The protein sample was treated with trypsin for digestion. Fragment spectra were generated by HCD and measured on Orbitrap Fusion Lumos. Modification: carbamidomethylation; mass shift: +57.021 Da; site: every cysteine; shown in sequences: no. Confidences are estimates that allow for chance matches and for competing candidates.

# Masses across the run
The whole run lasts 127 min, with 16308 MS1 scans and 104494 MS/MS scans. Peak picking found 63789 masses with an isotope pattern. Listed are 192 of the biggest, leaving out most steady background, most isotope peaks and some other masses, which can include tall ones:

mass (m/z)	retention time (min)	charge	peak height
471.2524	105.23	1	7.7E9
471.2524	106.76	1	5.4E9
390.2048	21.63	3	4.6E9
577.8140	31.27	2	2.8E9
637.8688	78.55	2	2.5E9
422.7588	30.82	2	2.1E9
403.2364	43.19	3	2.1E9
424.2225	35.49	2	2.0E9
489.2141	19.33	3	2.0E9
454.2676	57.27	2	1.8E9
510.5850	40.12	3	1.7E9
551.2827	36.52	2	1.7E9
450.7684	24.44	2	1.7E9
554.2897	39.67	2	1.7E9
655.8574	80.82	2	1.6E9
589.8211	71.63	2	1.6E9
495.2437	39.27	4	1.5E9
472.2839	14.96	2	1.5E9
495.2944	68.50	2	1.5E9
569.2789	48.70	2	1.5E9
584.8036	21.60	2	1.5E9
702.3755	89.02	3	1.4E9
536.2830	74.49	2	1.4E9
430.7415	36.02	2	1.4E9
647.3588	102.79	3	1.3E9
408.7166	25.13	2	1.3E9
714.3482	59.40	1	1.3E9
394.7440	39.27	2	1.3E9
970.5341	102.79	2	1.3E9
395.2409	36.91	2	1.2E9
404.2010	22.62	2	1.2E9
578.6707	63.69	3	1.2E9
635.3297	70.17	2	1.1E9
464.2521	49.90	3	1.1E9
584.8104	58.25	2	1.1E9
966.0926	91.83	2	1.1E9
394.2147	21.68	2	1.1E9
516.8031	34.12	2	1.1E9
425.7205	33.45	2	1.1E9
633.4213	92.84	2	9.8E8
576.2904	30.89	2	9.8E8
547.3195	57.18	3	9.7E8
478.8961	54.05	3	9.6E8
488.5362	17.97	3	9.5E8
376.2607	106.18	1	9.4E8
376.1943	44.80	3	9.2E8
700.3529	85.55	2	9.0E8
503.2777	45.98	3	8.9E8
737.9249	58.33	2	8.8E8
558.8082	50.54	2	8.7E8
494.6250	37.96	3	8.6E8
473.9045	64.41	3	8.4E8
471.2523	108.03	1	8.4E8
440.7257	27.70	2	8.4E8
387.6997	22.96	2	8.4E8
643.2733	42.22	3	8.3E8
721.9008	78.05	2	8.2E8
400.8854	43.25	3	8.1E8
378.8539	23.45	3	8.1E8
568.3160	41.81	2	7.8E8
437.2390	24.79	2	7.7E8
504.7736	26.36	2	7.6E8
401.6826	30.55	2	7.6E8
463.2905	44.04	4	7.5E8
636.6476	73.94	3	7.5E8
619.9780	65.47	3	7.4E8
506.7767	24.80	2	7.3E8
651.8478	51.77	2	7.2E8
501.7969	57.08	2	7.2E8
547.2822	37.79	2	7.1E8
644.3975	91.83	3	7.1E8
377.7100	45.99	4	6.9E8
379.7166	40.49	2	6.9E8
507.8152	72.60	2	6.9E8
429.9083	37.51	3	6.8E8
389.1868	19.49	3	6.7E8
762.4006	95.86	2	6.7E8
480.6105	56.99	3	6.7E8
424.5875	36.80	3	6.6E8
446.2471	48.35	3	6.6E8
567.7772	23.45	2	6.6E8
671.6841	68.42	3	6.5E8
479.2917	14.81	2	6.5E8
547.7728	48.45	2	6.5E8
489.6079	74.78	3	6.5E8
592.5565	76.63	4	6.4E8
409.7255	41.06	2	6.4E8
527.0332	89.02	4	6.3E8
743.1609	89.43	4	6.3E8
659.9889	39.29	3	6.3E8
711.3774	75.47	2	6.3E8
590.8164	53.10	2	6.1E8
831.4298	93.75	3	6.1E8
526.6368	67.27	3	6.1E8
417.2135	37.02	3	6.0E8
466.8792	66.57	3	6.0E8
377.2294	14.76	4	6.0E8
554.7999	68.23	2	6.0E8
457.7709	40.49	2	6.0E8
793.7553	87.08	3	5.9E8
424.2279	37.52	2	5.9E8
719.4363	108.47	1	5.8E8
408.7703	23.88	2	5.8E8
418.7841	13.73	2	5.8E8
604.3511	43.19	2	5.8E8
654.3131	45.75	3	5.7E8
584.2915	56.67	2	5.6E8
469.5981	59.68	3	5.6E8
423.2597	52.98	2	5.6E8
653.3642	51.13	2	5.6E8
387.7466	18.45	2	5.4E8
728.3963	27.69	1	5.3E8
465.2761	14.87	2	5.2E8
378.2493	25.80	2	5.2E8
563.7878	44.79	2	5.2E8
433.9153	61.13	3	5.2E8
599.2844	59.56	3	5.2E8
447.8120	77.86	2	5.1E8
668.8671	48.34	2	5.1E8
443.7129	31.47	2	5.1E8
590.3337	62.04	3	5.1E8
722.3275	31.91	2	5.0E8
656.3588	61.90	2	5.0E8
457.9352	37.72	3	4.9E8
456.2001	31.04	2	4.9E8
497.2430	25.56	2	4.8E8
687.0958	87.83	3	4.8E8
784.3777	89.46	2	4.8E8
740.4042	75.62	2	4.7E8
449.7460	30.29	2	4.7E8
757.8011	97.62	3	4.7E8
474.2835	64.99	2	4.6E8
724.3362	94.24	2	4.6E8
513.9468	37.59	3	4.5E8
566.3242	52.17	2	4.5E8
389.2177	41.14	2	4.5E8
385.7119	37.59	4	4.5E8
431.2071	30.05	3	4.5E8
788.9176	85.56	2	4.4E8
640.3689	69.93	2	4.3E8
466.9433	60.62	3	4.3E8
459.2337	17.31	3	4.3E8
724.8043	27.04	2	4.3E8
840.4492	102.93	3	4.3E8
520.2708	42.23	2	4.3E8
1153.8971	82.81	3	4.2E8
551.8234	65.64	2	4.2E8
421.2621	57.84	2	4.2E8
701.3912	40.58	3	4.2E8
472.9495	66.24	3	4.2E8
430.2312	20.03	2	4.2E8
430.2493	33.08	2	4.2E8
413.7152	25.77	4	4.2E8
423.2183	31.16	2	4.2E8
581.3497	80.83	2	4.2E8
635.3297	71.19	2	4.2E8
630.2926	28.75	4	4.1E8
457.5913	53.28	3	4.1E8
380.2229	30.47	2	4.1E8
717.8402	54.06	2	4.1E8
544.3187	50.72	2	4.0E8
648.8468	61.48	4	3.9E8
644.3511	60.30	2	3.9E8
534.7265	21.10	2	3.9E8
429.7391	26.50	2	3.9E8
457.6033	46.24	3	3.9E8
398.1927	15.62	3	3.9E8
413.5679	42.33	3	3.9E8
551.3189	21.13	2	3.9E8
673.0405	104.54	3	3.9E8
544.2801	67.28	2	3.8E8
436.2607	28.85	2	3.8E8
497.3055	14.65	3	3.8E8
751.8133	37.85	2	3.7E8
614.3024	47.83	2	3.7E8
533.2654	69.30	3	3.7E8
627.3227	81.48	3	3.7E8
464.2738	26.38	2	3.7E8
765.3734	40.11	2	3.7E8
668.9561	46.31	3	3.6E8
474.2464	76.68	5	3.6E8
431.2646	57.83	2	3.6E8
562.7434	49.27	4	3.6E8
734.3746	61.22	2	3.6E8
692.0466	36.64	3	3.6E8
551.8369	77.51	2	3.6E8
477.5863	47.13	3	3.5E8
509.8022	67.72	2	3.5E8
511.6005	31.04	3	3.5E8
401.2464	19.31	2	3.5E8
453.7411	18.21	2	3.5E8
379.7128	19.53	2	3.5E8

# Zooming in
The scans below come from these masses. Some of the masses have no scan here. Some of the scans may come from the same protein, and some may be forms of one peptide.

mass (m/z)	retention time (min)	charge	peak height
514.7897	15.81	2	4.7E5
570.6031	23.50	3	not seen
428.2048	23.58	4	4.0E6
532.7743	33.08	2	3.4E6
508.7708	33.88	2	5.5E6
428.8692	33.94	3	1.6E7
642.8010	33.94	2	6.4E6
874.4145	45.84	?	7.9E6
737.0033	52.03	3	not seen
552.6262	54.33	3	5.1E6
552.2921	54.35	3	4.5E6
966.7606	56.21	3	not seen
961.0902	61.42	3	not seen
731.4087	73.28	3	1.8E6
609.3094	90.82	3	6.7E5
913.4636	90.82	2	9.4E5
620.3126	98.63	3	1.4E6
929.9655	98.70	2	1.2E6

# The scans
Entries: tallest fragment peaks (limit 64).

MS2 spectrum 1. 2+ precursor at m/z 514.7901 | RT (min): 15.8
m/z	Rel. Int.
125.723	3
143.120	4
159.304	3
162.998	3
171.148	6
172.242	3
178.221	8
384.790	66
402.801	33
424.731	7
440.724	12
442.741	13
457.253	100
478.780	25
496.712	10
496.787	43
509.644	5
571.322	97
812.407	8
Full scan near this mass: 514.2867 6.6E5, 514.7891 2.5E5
Peaks accounted for: none made
ID: none found

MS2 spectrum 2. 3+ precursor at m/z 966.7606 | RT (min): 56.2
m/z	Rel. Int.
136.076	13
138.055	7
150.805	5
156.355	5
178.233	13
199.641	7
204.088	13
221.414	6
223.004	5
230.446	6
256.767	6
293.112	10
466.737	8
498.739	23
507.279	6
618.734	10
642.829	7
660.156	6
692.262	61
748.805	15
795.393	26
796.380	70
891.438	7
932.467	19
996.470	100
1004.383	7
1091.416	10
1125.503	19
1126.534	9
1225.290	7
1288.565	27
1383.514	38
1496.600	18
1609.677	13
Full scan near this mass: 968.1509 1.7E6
Peaks accounted for: 996.47 is y10+; 498.74 is y10++; 1125.50 is y11+ +E; 1288.57 is y12+ +Y; 1004.38 is b8+; 1091.42 is b9+ +S; 1383.51 is b11+ +YE; 692.26 is b11++; 1496.60 is b12+ +I; 748.81 is b12++; 1609.68 is b13+ +I; 932.47 is y10-CH4SO+; 466.74 is y10-CH4SO++; 618.73 is b10-H2O++; 293.11 is int(YE); 136.08 is immonium Y
ID: CIRNDDDDSYEIIYEPSGSTAM[Oxidation]TTK selected as M+1 [highly likely]

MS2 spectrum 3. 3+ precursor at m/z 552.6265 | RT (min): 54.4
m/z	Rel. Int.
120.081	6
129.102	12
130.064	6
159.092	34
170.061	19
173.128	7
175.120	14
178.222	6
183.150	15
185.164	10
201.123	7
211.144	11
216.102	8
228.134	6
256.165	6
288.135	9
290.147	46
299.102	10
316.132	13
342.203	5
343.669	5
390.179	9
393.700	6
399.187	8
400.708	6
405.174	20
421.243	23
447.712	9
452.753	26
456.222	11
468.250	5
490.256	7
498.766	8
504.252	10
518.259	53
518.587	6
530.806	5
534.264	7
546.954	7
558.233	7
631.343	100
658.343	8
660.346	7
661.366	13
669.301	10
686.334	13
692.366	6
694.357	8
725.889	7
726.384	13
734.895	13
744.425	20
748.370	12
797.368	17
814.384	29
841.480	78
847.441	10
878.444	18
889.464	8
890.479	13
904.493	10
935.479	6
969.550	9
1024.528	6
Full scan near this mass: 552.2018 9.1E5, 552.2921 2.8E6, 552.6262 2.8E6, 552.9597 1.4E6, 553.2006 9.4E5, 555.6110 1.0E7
Peaks accounted for: 175.12 is y1+ +R; 290.15 is y2+ +D; 405.17 is y3+ +D; 518.26 is y4+ +L; 631.34 is y5+ +L; 744.43 is y6+ +L; 841.48 is y7+ +P; 421.24 is y7++; 969.55 is y8+ +Q; 734.90 is y12++; 316.13 is b2+ +WE; 558.23 is b4+ +QN; 686.33 is b5+ +K; 343.67 is b5++; 814.38 is b6+ +Q; 456.22 is b7++ +P; 1024.53 is b8+ +L; 661.37 is y11-H2O++; 725.89 is y12-H2O++; 726.38 is y12-NH3++; 669.30 is b5-NH3+; 797.37 is b6-NH3+; 399.19 is b6-NH3++; 447.71 is b7-NH3++; 504.25 is b8-NH3++; 288.14 is a2+; 183.15 is int(PL-CO); 211.14 is int(PL); 342.20 is int(LLD); 159.09 is immonium W
ID: WEQNKQPLLLDDR selected as M+1 [almost certain]

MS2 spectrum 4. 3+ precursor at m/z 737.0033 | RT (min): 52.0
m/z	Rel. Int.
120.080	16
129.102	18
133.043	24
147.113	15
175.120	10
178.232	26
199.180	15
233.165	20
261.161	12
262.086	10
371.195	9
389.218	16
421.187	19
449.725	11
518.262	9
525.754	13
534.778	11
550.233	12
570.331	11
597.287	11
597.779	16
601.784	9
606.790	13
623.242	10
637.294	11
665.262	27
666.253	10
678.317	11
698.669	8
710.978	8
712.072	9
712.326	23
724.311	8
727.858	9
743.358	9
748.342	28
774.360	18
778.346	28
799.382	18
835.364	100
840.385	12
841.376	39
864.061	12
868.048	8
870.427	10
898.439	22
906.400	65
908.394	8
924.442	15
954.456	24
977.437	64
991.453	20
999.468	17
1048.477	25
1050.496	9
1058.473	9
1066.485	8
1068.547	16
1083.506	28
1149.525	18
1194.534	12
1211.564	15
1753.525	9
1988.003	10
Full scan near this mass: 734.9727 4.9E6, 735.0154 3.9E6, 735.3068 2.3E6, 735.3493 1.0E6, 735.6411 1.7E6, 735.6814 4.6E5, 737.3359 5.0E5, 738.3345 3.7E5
Peaks accounted for: 147.11 is y1+ +K; 421.19 is y4+ +GGC; 550.23 is y5+ +E; 665.26 is y6+ +D; 778.35 is y7+ +L; 835.36 is y8+ +G; 906.40 is y9+ +A; 977.44 is y10+ +A; 1048.48 is y11+ +A; 1149.53 is y12+ +T; 799.38 is b8+; 898.44 is b9+ +V; 449.73 is b9++; 1058.47 is b10+ +C; 129.10 is y1-H2O+; 1066.49 is y21-H2O++; 262.09 is int(CT); 133.04 is immonium C(cam)
ID: GPHTYSVGVCTAAAGLDEGGCK selected as M+2 [almost certain]

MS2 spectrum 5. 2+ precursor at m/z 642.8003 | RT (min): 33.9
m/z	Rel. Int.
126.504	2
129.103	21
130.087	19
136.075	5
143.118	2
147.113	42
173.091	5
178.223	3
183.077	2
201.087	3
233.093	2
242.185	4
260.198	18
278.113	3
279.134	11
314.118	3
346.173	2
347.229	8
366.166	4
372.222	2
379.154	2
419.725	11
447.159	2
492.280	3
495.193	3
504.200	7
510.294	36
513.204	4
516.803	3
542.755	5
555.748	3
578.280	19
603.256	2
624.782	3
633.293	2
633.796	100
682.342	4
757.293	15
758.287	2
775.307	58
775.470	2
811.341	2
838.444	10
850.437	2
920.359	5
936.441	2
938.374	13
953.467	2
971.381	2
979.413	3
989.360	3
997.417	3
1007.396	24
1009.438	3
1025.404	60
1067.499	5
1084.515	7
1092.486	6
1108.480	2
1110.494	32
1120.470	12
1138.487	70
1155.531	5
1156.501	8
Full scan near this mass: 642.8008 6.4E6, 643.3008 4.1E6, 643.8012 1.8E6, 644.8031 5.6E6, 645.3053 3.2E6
Peaks accounted for: 147.11 is y1+ +K; 260.20 is y2+ +L; 347.23 is y3+ +S; 510.29 is y4+ +Y; 682.34 is y6+ +GD; 838.44 is y7+ +R; 419.73 is y7++; 953.47 is y8+ +D; 1084.52 is y9+ +M; 542.76 is y9++; 578.28 is y10++ +A; 201.09 is b2+ +EA; 447.16 is b4+ +MD; 603.26 is b5+ +R; 775.31 is b7+ +GD; 938.37 is b8+ +Y; 1025.40 is b9+ +S; 513.20 is b9++; 1138.49 is b10+ +L; 129.10 is y1-H2O+; 130.09 is y1-NH3+; 242.19 is y2-H2O+; 492.28 is y4-H2O+; 936.44 is y8-NH3+; 1067.50 is y9-NH3+; 183.08 is b2-H2O+; 314.12 is b3-H2O+; 757.29 is b7-H2O+; 758.29 is b7-NH3+; 379.15 is b7-H2O++; 920.36 is b8-H2O+; 1007.40 is b9-H2O+; 504.20 is b9-H2O++; 1120.47 is b10-H2O+; 173.09 is a2+; 1110.49 is a10+; 633.80 is prec-H2O++; 136.08 is immonium Y
ID: EAMDRGDYSLK [almost certain]

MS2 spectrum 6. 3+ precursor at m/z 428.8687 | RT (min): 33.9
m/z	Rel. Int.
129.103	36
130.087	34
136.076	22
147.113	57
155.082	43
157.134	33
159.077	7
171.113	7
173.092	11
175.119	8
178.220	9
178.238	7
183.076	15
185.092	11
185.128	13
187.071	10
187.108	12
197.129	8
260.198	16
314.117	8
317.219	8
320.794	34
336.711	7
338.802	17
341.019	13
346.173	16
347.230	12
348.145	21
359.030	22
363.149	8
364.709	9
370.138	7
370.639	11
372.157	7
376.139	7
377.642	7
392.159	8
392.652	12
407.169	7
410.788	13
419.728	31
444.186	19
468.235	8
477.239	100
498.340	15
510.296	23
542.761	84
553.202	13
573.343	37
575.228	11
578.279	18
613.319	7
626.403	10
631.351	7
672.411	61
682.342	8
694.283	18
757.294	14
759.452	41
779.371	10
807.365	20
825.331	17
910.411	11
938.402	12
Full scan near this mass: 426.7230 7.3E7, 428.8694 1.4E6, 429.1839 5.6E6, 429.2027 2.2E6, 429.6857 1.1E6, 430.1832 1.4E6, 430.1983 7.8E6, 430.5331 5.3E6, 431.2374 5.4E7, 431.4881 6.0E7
Same neutral mass as scan 5, at another charge and at about the same time. The peaks in common include scan 5's y1+, y2+, y3+, y4+, y6+, y7++, y9++ and y10++.
Peaks accounted for: 147.11 is y1+ +K; 260.20 is y2+ +L; 347.23 is y3+ +S; 510.30 is y4+ +Y; 682.34 is y6+ +GD; 419.73 is y7++ +R; 477.24 is y8++ +D; 542.76 is y9++ +M; 578.28 is y10++ +A; 129.10 is y1-H2O+; 130.09 is y1-NH3+; 468.24 is y8-H2O++; 183.08 is b2-H2O+; 314.12 is b3-H2O+; 757.29 is b7-H2O+; 173.09 is a2+; 444.19 is int(DRGD); 136.08 is immonium Y
ID: EAMDRGDYSLK [almost certain]

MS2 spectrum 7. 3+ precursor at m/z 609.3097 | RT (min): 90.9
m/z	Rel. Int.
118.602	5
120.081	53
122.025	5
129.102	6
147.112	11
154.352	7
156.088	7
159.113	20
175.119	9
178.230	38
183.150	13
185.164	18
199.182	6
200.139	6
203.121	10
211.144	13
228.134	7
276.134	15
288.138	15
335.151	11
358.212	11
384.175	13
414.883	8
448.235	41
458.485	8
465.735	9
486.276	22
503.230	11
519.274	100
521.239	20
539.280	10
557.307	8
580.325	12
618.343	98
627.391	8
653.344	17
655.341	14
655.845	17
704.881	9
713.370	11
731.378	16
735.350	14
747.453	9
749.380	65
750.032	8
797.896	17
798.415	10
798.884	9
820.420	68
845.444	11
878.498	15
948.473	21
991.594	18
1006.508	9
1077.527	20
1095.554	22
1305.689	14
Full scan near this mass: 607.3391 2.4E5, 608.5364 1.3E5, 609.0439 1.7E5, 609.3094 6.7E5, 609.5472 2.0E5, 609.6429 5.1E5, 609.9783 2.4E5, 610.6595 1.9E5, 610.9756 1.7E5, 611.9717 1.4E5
Peaks accounted for: 175.12 is y1+ +R; 335.15 is y2+ +C; 448.24 is y3+ +I; 519.27 is y4+ +A; 618.34 is y5+ +V; 749.38 is y6+ +M; 820.42 is y7+ +A; 948.47 is y8+ +Q; 1095.55 is y9+ +F; 1305.69 is y11+ +PL; 653.34 is y11++; 521.24 is b5+; 731.38 is b7+ +PL; 1006.51 is b9+ +FQ; 1077.53 is b10+ +A; 288.14 is b3-H2O+; 503.23 is b5-H2O+; 713.37 is b7-H2O+; 183.15 is int(PL-CO); 211.14 is int(PL); 276.13 is int(FQ); 358.21 is int(PLF); 486.28 is int(QPLF); 557.31 is int(PLFQA); 120.08 is immonium F
ID: ASFSQPLFQAMVAICR [almost certain]

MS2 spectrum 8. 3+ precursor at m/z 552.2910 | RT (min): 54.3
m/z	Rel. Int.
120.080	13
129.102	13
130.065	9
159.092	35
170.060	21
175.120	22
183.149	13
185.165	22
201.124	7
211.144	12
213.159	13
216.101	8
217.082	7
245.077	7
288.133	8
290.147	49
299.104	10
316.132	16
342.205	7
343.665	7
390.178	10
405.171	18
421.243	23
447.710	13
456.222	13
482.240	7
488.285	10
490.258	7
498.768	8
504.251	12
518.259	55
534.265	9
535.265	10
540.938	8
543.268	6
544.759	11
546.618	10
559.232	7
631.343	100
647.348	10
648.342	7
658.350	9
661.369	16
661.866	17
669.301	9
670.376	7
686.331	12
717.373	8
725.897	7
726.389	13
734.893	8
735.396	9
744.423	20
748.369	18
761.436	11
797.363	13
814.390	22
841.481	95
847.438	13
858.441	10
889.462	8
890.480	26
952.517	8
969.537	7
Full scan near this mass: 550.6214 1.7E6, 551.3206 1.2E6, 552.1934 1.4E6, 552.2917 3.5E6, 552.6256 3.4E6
Peaks accounted for: 175.12 is y1+ +R; 290.15 is y2+ +D; 405.17 is y3+ +D; 518.26 is y4+ +L; 631.34 is y5+ +L; 744.42 is y6+ +L; 841.48 is y7+ +P; 421.24 is y7++; 969.54 is y8+ +Q; 670.38 is y11++ +QNK; 734.89 is y12++ +E; 316.13 is b2+ +WE; 686.33 is b5+ +QNK; 343.67 is b5++; 814.39 is b6+ +Q; 456.22 is b7++ +P; 952.52 is y8-NH3+; 661.37 is y11-H2O++; 661.87 is y11-NH3++; 725.90 is y12-H2O++; 726.39 is y12-NH3++; 669.30 is b5-NH3+; 797.36 is b6-NH3+; 447.71 is b7-NH3++; 504.25 is b8-NH3++; 288.13 is a2+; 546.62 is prec-NH3+++; 183.15 is int(PL-CO); 211.14 is int(PL); 342.21 is int(LLD); 159.09 is immonium W; 735.40 is y12++ isotope
ID: WEQNKQPLLLDDR [almost certain]

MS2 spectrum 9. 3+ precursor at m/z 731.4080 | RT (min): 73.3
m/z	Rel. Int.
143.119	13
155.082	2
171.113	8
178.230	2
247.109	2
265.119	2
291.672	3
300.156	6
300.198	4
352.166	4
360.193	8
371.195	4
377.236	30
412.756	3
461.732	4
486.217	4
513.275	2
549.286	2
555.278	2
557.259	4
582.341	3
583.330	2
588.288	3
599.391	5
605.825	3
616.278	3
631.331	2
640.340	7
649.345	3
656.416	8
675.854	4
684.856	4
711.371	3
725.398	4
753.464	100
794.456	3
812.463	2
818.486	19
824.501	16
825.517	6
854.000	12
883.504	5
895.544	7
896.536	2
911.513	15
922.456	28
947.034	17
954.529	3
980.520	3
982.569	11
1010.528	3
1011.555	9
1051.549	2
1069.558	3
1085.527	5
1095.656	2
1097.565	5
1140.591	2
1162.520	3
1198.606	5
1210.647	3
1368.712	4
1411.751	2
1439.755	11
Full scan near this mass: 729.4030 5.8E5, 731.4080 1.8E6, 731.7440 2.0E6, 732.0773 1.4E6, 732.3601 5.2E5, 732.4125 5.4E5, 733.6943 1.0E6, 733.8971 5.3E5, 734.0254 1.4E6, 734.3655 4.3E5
Peaks accounted for: 599.39 is y5+; 300.20 is y5++; 656.42 is y6+ +G; 753.46 is y7+ +P; 377.24 is y7++; 824.50 is y8+ +A; 412.76 is y8++; 895.54 is y9+ +A; 982.57 is y10+ +S; 1095.66 is y11+ +L; 818.49 is y16++; 854.00 is y17++ +A; 911.51 is y18++ +D; 947.03 is y19++ +A; 1011.56 is y20++ +E; 171.11 is b2+ +GL; 300.16 is b3+ +E; 371.20 is b4+ +A; 486.22 is b5+ +D; 557.26 is b6+ +A; 1010.53 is b10+; 1097.57 is b11+ +S; 549.29 is b11++; 1210.65 is b12+ +L; 605.83 is b12++; 649.35 is b13++ +S; 1368.71 is b14+ +A; 684.86 is b14++; 1439.76 is b15+ +A; 583.33 is y12-NH3++; 640.34 is b13-H2O++; 675.85 is b14-H2O++; 711.37 is b15-H2O++; 143.12 is a2+; 1411.75 is a15+; 725.40 is prec-H2O+++; 155.08 is int(PG)
ID: GLEADAPTRVSLSAAPGPLTLR [almost certain]

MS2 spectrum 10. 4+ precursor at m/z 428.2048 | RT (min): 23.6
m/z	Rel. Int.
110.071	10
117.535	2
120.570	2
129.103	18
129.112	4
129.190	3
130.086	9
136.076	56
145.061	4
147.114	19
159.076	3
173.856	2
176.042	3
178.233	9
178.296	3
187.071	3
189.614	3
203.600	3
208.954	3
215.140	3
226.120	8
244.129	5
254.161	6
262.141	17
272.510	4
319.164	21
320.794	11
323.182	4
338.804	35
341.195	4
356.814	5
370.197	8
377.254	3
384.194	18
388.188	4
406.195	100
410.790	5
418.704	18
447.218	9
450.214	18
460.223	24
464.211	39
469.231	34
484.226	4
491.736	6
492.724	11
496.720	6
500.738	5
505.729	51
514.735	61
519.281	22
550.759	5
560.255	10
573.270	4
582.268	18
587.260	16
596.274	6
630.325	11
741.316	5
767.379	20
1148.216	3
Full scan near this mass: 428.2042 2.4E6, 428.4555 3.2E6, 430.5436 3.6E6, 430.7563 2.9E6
Peaks accounted for: 147.11 is y1+ +K; 262.14 is y2+ +D; 319.16 is y3+ +G; 406.20 is y4+ +S; 203.60 is y4++; 519.28 is y5+ +I; 254.16 is b2+ +RP; 341.20 is b3+ +S; 630.33 is b6+ +TST; 767.38 is b7+ +H; 384.19 is b7++; 464.21 is b8++ +C; 514.74 is b9++ +T; 596.27 is b10++ +Y; 129.10 is y1-H2O+; 130.09 is y1-NH3+; 244.13 is y2-H2O+; 388.19 is y4-H2O+; 582.27 is y10-H2O++; 323.18 is b3-H2O+; 505.73 is b9-H2O++; 587.26 is b10-H2O++; 129.11 is a1+; 145.06 is int(SG); 110.07 is immonium H; 136.08 is immonium Y
ID: RPSTSTHCTYISGDK [almost certain]

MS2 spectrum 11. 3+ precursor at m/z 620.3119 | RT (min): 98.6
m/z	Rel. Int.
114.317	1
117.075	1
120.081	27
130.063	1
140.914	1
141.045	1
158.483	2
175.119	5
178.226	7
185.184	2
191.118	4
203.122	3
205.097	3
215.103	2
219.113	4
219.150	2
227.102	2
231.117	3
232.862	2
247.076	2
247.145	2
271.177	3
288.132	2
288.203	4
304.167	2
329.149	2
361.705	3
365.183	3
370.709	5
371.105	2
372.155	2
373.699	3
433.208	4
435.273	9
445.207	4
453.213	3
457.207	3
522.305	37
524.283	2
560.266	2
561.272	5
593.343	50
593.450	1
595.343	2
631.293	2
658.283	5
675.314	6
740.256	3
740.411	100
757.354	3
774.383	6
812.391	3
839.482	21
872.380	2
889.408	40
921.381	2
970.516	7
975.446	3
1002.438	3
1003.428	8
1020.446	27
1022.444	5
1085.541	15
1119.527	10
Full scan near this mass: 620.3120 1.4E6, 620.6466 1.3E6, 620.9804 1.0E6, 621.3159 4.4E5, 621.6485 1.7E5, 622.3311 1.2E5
Peaks accounted for: 175.12 is y1+ +R; 288.20 is y2+ +I; 435.27 is y3+ +F; 522.31 is y4+ +S; 593.34 is y5+ +A; 740.41 is y6+ +F; 370.71 is y6++; 839.48 is y7+ +V; 970.52 is y8+ +M; 1085.54 is y9+ +D; 205.10 is b2+ +FG; 304.17 is b3+ +V; 433.21 is b4+ +E; 561.27 is b5+ +Q; 675.31 is b6+ +N; 774.38 is b7+ +V; 889.41 is b8+ +D; 1020.45 is b9+ +M; 1119.53 is b10+ +V; 271.18 is y2-NH3+; 361.71 is y6-H2O++; 658.28 is b6-NH3+; 757.35 is b7-NH3+; 872.38 is b8-NH3+; 1002.44 is b9-H2O+; 1003.43 is b9-NH3+; 191.12 is int(FA-CO); 203.12 is int(MV-CO); 215.10 is int(VD); 219.11 is int(FA); 219.15 is int(VF-CO); 231.12 is int(MV); 247.08 is int(DM); 247.15 is int(VF); 329.15 is int(NVD); 372.16 is int(EQN); 453.21 is int(FASF); 457.21 is int(QNVD); 120.08 is immonium F
ID: FGVEQNVDMVFASFIR [almost certain]

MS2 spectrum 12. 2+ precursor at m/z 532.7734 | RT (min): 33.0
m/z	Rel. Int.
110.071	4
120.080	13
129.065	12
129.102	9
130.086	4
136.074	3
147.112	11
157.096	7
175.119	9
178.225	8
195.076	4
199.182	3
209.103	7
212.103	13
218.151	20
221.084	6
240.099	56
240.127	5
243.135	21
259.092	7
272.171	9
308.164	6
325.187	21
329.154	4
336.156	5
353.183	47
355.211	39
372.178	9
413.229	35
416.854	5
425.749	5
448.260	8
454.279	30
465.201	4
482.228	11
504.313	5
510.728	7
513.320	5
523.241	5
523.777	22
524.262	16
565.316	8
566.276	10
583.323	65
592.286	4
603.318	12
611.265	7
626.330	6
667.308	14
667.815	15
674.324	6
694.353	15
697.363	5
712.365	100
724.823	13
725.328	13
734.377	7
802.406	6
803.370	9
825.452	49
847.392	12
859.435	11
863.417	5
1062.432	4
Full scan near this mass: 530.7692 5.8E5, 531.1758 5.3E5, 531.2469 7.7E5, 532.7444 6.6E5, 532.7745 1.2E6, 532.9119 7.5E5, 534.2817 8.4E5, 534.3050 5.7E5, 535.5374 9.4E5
Peaks accounted for: 147.11 is y1+ +K; 218.15 is y2+ +A; 355.21 is y3+ +H; 454.28 is y4+ +V; 583.32 is y5+ +E; 712.37 is y6+ +E; 825.45 is y7+ +L; 413.23 is y7++; 240.10 is b2+ +[Gln->pyro-Glu]-QQ; 353.18 is b3+ +L; 482.23 is b4+ +E; 611.27 is b5+ +E; 847.39 is b7+ +VH; 129.10 is y1-H2O+; 130.09 is y1-NH3+; 565.32 is y5-H2O+; 694.35 is y6-H2O+; 336.16 is b3-NH3+; 465.20 is b4-NH3+; 212.10 is a2+; 325.19 is a3+; 524.26 is prec-NH3++; 209.10 is int(HA); 243.14 is int(LE); 259.09 is int(EE); 372.18 is int(LEE); 110.07 is immonium H
ID: [Gln->pyro-Glu]-QQLEEVHAK [almost certain]

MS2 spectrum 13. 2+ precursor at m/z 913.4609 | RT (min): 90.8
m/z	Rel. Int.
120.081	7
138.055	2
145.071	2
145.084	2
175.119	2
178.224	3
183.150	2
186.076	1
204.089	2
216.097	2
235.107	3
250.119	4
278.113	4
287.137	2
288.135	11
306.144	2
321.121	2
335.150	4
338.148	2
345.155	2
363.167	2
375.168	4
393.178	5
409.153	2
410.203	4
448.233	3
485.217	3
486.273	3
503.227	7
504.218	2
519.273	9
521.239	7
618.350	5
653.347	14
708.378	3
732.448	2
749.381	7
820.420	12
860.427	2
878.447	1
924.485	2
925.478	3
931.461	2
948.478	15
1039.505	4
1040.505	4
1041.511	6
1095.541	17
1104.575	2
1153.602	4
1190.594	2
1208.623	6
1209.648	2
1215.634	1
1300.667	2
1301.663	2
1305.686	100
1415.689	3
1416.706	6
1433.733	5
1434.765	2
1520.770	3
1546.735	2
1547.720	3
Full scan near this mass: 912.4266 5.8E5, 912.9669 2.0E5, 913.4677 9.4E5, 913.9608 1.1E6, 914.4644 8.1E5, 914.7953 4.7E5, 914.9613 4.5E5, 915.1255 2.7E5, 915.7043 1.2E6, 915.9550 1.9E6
The same neutral mass as scan 7, at another charge and at about the same time. Recurring here: scan 7's y4+, y5+, y6+, y7+, y8+, y9+, y11+ and y11++.
Peaks accounted for: 175.12 is y1+ +R; 335.15 is y2+ +C; 448.23 is y3+ +I; 519.27 is y4+ +A; 618.35 is y5+ +V; 749.38 is y6+ +M; 820.42 is y7+ +A; 948.48 is y8+ +Q; 1095.54 is y9+ +F; 1208.62 is y10+ +L; 1305.69 is y11+ +P; 653.35 is y11++; 1433.73 is y12+ +Q; 1520.77 is y13+ +S; 306.14 is b3+ +ASF; 393.18 is b4+ +S; 521.24 is b5+ +Q; 878.45 is b8+ +PLF; 931.46 is y8-NH3+; 1416.71 is y12-NH3+; 288.14 is b3-H2O+; 375.17 is b4-H2O+; 503.23 is b5-H2O+; 504.22 is b5-NH3+; 860.43 is b8-H2O+; 216.10 is int(SQ); 235.11 is int(SF); 345.16 is int(FSQ-H2O); 363.17 is int(FSQ); 486.27 is int(QPLF); 120.08 is immonium F
ID: ASFSQPLFQAMVAICR [almost certain]

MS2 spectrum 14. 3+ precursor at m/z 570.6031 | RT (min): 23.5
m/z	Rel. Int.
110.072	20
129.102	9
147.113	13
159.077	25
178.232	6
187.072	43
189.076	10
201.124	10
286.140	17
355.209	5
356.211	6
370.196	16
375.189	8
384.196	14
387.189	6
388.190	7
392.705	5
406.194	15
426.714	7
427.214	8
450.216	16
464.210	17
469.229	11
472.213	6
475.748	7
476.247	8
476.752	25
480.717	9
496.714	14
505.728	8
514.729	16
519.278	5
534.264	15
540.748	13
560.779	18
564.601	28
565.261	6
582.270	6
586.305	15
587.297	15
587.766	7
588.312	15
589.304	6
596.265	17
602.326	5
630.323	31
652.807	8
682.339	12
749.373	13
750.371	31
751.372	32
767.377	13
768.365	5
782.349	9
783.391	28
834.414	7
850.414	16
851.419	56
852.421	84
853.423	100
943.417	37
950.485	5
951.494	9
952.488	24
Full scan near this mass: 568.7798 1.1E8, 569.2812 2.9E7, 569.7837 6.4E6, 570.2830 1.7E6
The same neutral mass as scan 10, in a different charge state and at about the same time. Shared peaks include that scan's b7+, b7++, b8++, b9++, b10++, y1+, y4+ and y5+.
Peaks accounted for: 147.11 is y1+ +K; 406.19 is y4+ +SGD; 519.28 is y5+ +I; 682.34 is y6+ +Y; 783.39 is y7+ +T; 943.42 is y8+ +C; 472.21 is y8++; 540.75 is y9++ +H; 630.32 is b6+; 767.38 is b7+ +H; 384.20 is b7++; 464.21 is b8++ +C; 514.73 is b9++ +T; 596.27 is b10++ +Y; 652.81 is b11++ +I; 782.35 is b14++ +SGD; 129.10 is y1-H2O+; 388.19 is y4-H2O+; 582.27 is y10-H2O++; 749.37 is b7-H2O+; 375.19 is b7-H2O++; 505.73 is b9-H2O++; 602.33 is a6+; 564.60 is prec-H2O+++; 286.14 is int(PST); 110.07 is immonium H
ID: RPSTSTHCTYISGDK [almost certain]

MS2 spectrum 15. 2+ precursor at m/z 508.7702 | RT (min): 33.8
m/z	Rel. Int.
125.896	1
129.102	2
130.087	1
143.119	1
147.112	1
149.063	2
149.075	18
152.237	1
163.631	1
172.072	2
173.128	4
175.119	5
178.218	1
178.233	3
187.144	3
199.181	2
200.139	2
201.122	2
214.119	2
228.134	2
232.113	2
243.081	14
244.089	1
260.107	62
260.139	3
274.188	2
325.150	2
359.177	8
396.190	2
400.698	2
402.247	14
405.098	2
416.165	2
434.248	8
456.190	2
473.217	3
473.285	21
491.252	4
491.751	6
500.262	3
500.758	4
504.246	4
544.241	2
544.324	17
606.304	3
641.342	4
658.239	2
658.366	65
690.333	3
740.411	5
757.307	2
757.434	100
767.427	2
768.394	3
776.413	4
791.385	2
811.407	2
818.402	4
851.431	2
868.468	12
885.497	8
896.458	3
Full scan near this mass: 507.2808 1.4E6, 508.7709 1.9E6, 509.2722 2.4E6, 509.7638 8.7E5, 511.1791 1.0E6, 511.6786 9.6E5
Peaks accounted for: 175.12 is y1+ +R; 274.19 is y2+ +V; 402.25 is y4+ +GA; 473.29 is y5+ +A; 544.32 is y6+ +A; 658.37 is y7+ +N; 757.43 is y8+ +V; 885.50 is y9+ +Q; 260.11 is b2+ +MQ; 359.18 is b3+ +V; 473.22 is b4+ +N; 641.34 is y7-NH3+; 740.41 is y8-NH3+; 868.47 is y9-NH3+; 243.08 is b2-NH3+; 456.19 is b4-NH3+; 232.11 is a2+; 500.26 is prec-NH3++; 200.14 is int(QV-CO); 214.12 is int(VN); 228.13 is int(QV)
ID: MQVNAAGAVR [almost certain]

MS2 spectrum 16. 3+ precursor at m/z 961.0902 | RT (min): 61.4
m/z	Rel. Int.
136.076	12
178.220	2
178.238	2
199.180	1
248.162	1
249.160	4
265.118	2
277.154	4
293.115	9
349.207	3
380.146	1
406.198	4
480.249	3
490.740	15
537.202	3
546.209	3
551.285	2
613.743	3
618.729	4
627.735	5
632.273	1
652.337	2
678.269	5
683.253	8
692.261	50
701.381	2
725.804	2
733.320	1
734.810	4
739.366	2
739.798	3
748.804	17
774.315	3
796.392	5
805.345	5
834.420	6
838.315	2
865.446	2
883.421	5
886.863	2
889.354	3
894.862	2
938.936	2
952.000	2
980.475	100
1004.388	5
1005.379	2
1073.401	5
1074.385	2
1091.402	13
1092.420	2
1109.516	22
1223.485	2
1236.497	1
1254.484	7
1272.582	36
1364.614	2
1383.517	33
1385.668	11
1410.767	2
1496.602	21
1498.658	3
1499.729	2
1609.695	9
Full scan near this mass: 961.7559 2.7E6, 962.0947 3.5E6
Peaks accounted for: 248.16 is y2+ +TK; 349.21 is y3+ +T; 480.25 is y4+ +M; 551.29 is y5+ +A; 652.34 is y6+ +T; 739.37 is y7+ +S; 796.39 is y8+ +G; 883.42 is y9+ +S; 980.48 is y10+ +P; 490.74 is y10++; 1109.52 is y11+ +E; 1272.58 is y12+ +Y; 1385.67 is y13+ +I; 774.32 is b6+; 889.35 is b7+ +D; 1004.39 is b8+ +D; 1091.40 is b9+ +S; 546.21 is b9++; 1254.48 is b10+ +Y; 627.74 is b10++; 1383.52 is b11+ +E; 692.26 is b11++; 1496.60 is b12+ +I; 748.80 is b12++; 1609.70 is b13+ +I; 805.35 is b13++; 1073.40 is b9-H2O+; 1074.39 is b9-NH3+; 537.20 is b9-H2O++; 618.73 is b10-H2O++; 683.25 is b11-H2O++; 739.80 is b12-H2O++; 249.16 is int(IY-CO); 265.12 is int(YE-CO); 277.15 is int(IY); 293.12 is int(YE); 380.15 is int(SYE); 406.20 is int(YEI); 136.08 is immonium Y
ID: CIRNDDDDSYEIIYEPSGSTAMTTK [almost certain]

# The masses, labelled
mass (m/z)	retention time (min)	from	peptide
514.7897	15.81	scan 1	unassigned
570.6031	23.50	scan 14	RPSTSTHCTYISGDK
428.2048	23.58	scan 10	RPSTSTHCTYISGDK
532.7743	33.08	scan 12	[Gln->pyro-Glu]-QQLEEVHAK
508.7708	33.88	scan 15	MQVNAAGAVR
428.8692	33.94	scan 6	EAMDRGDYSLK
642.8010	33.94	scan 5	EAMDRGDYSLK
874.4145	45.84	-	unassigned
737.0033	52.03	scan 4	GPHTYSVGVCTAAAGLDEGGCK selected as M+2
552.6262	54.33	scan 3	WEQNKQPLLLDDR selected as M+1
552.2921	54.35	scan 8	WEQNKQPLLLDDR
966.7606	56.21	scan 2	CIRNDDDDSYEIIYEPSGSTAM[Oxidation]TTK selected as M+1
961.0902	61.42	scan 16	CIRNDDDDSYEIIYEPSGSTAMTTK
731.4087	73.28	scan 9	GLEADAPTRVSLSAAPGPLTLR
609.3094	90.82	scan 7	ASFSQPLFQAMVAICR
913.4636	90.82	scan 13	ASFSQPLFQAMVAICR
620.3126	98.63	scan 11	FGVEQNVDMVFASFIR
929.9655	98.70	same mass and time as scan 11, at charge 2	FGVEQNVDMVFASFIR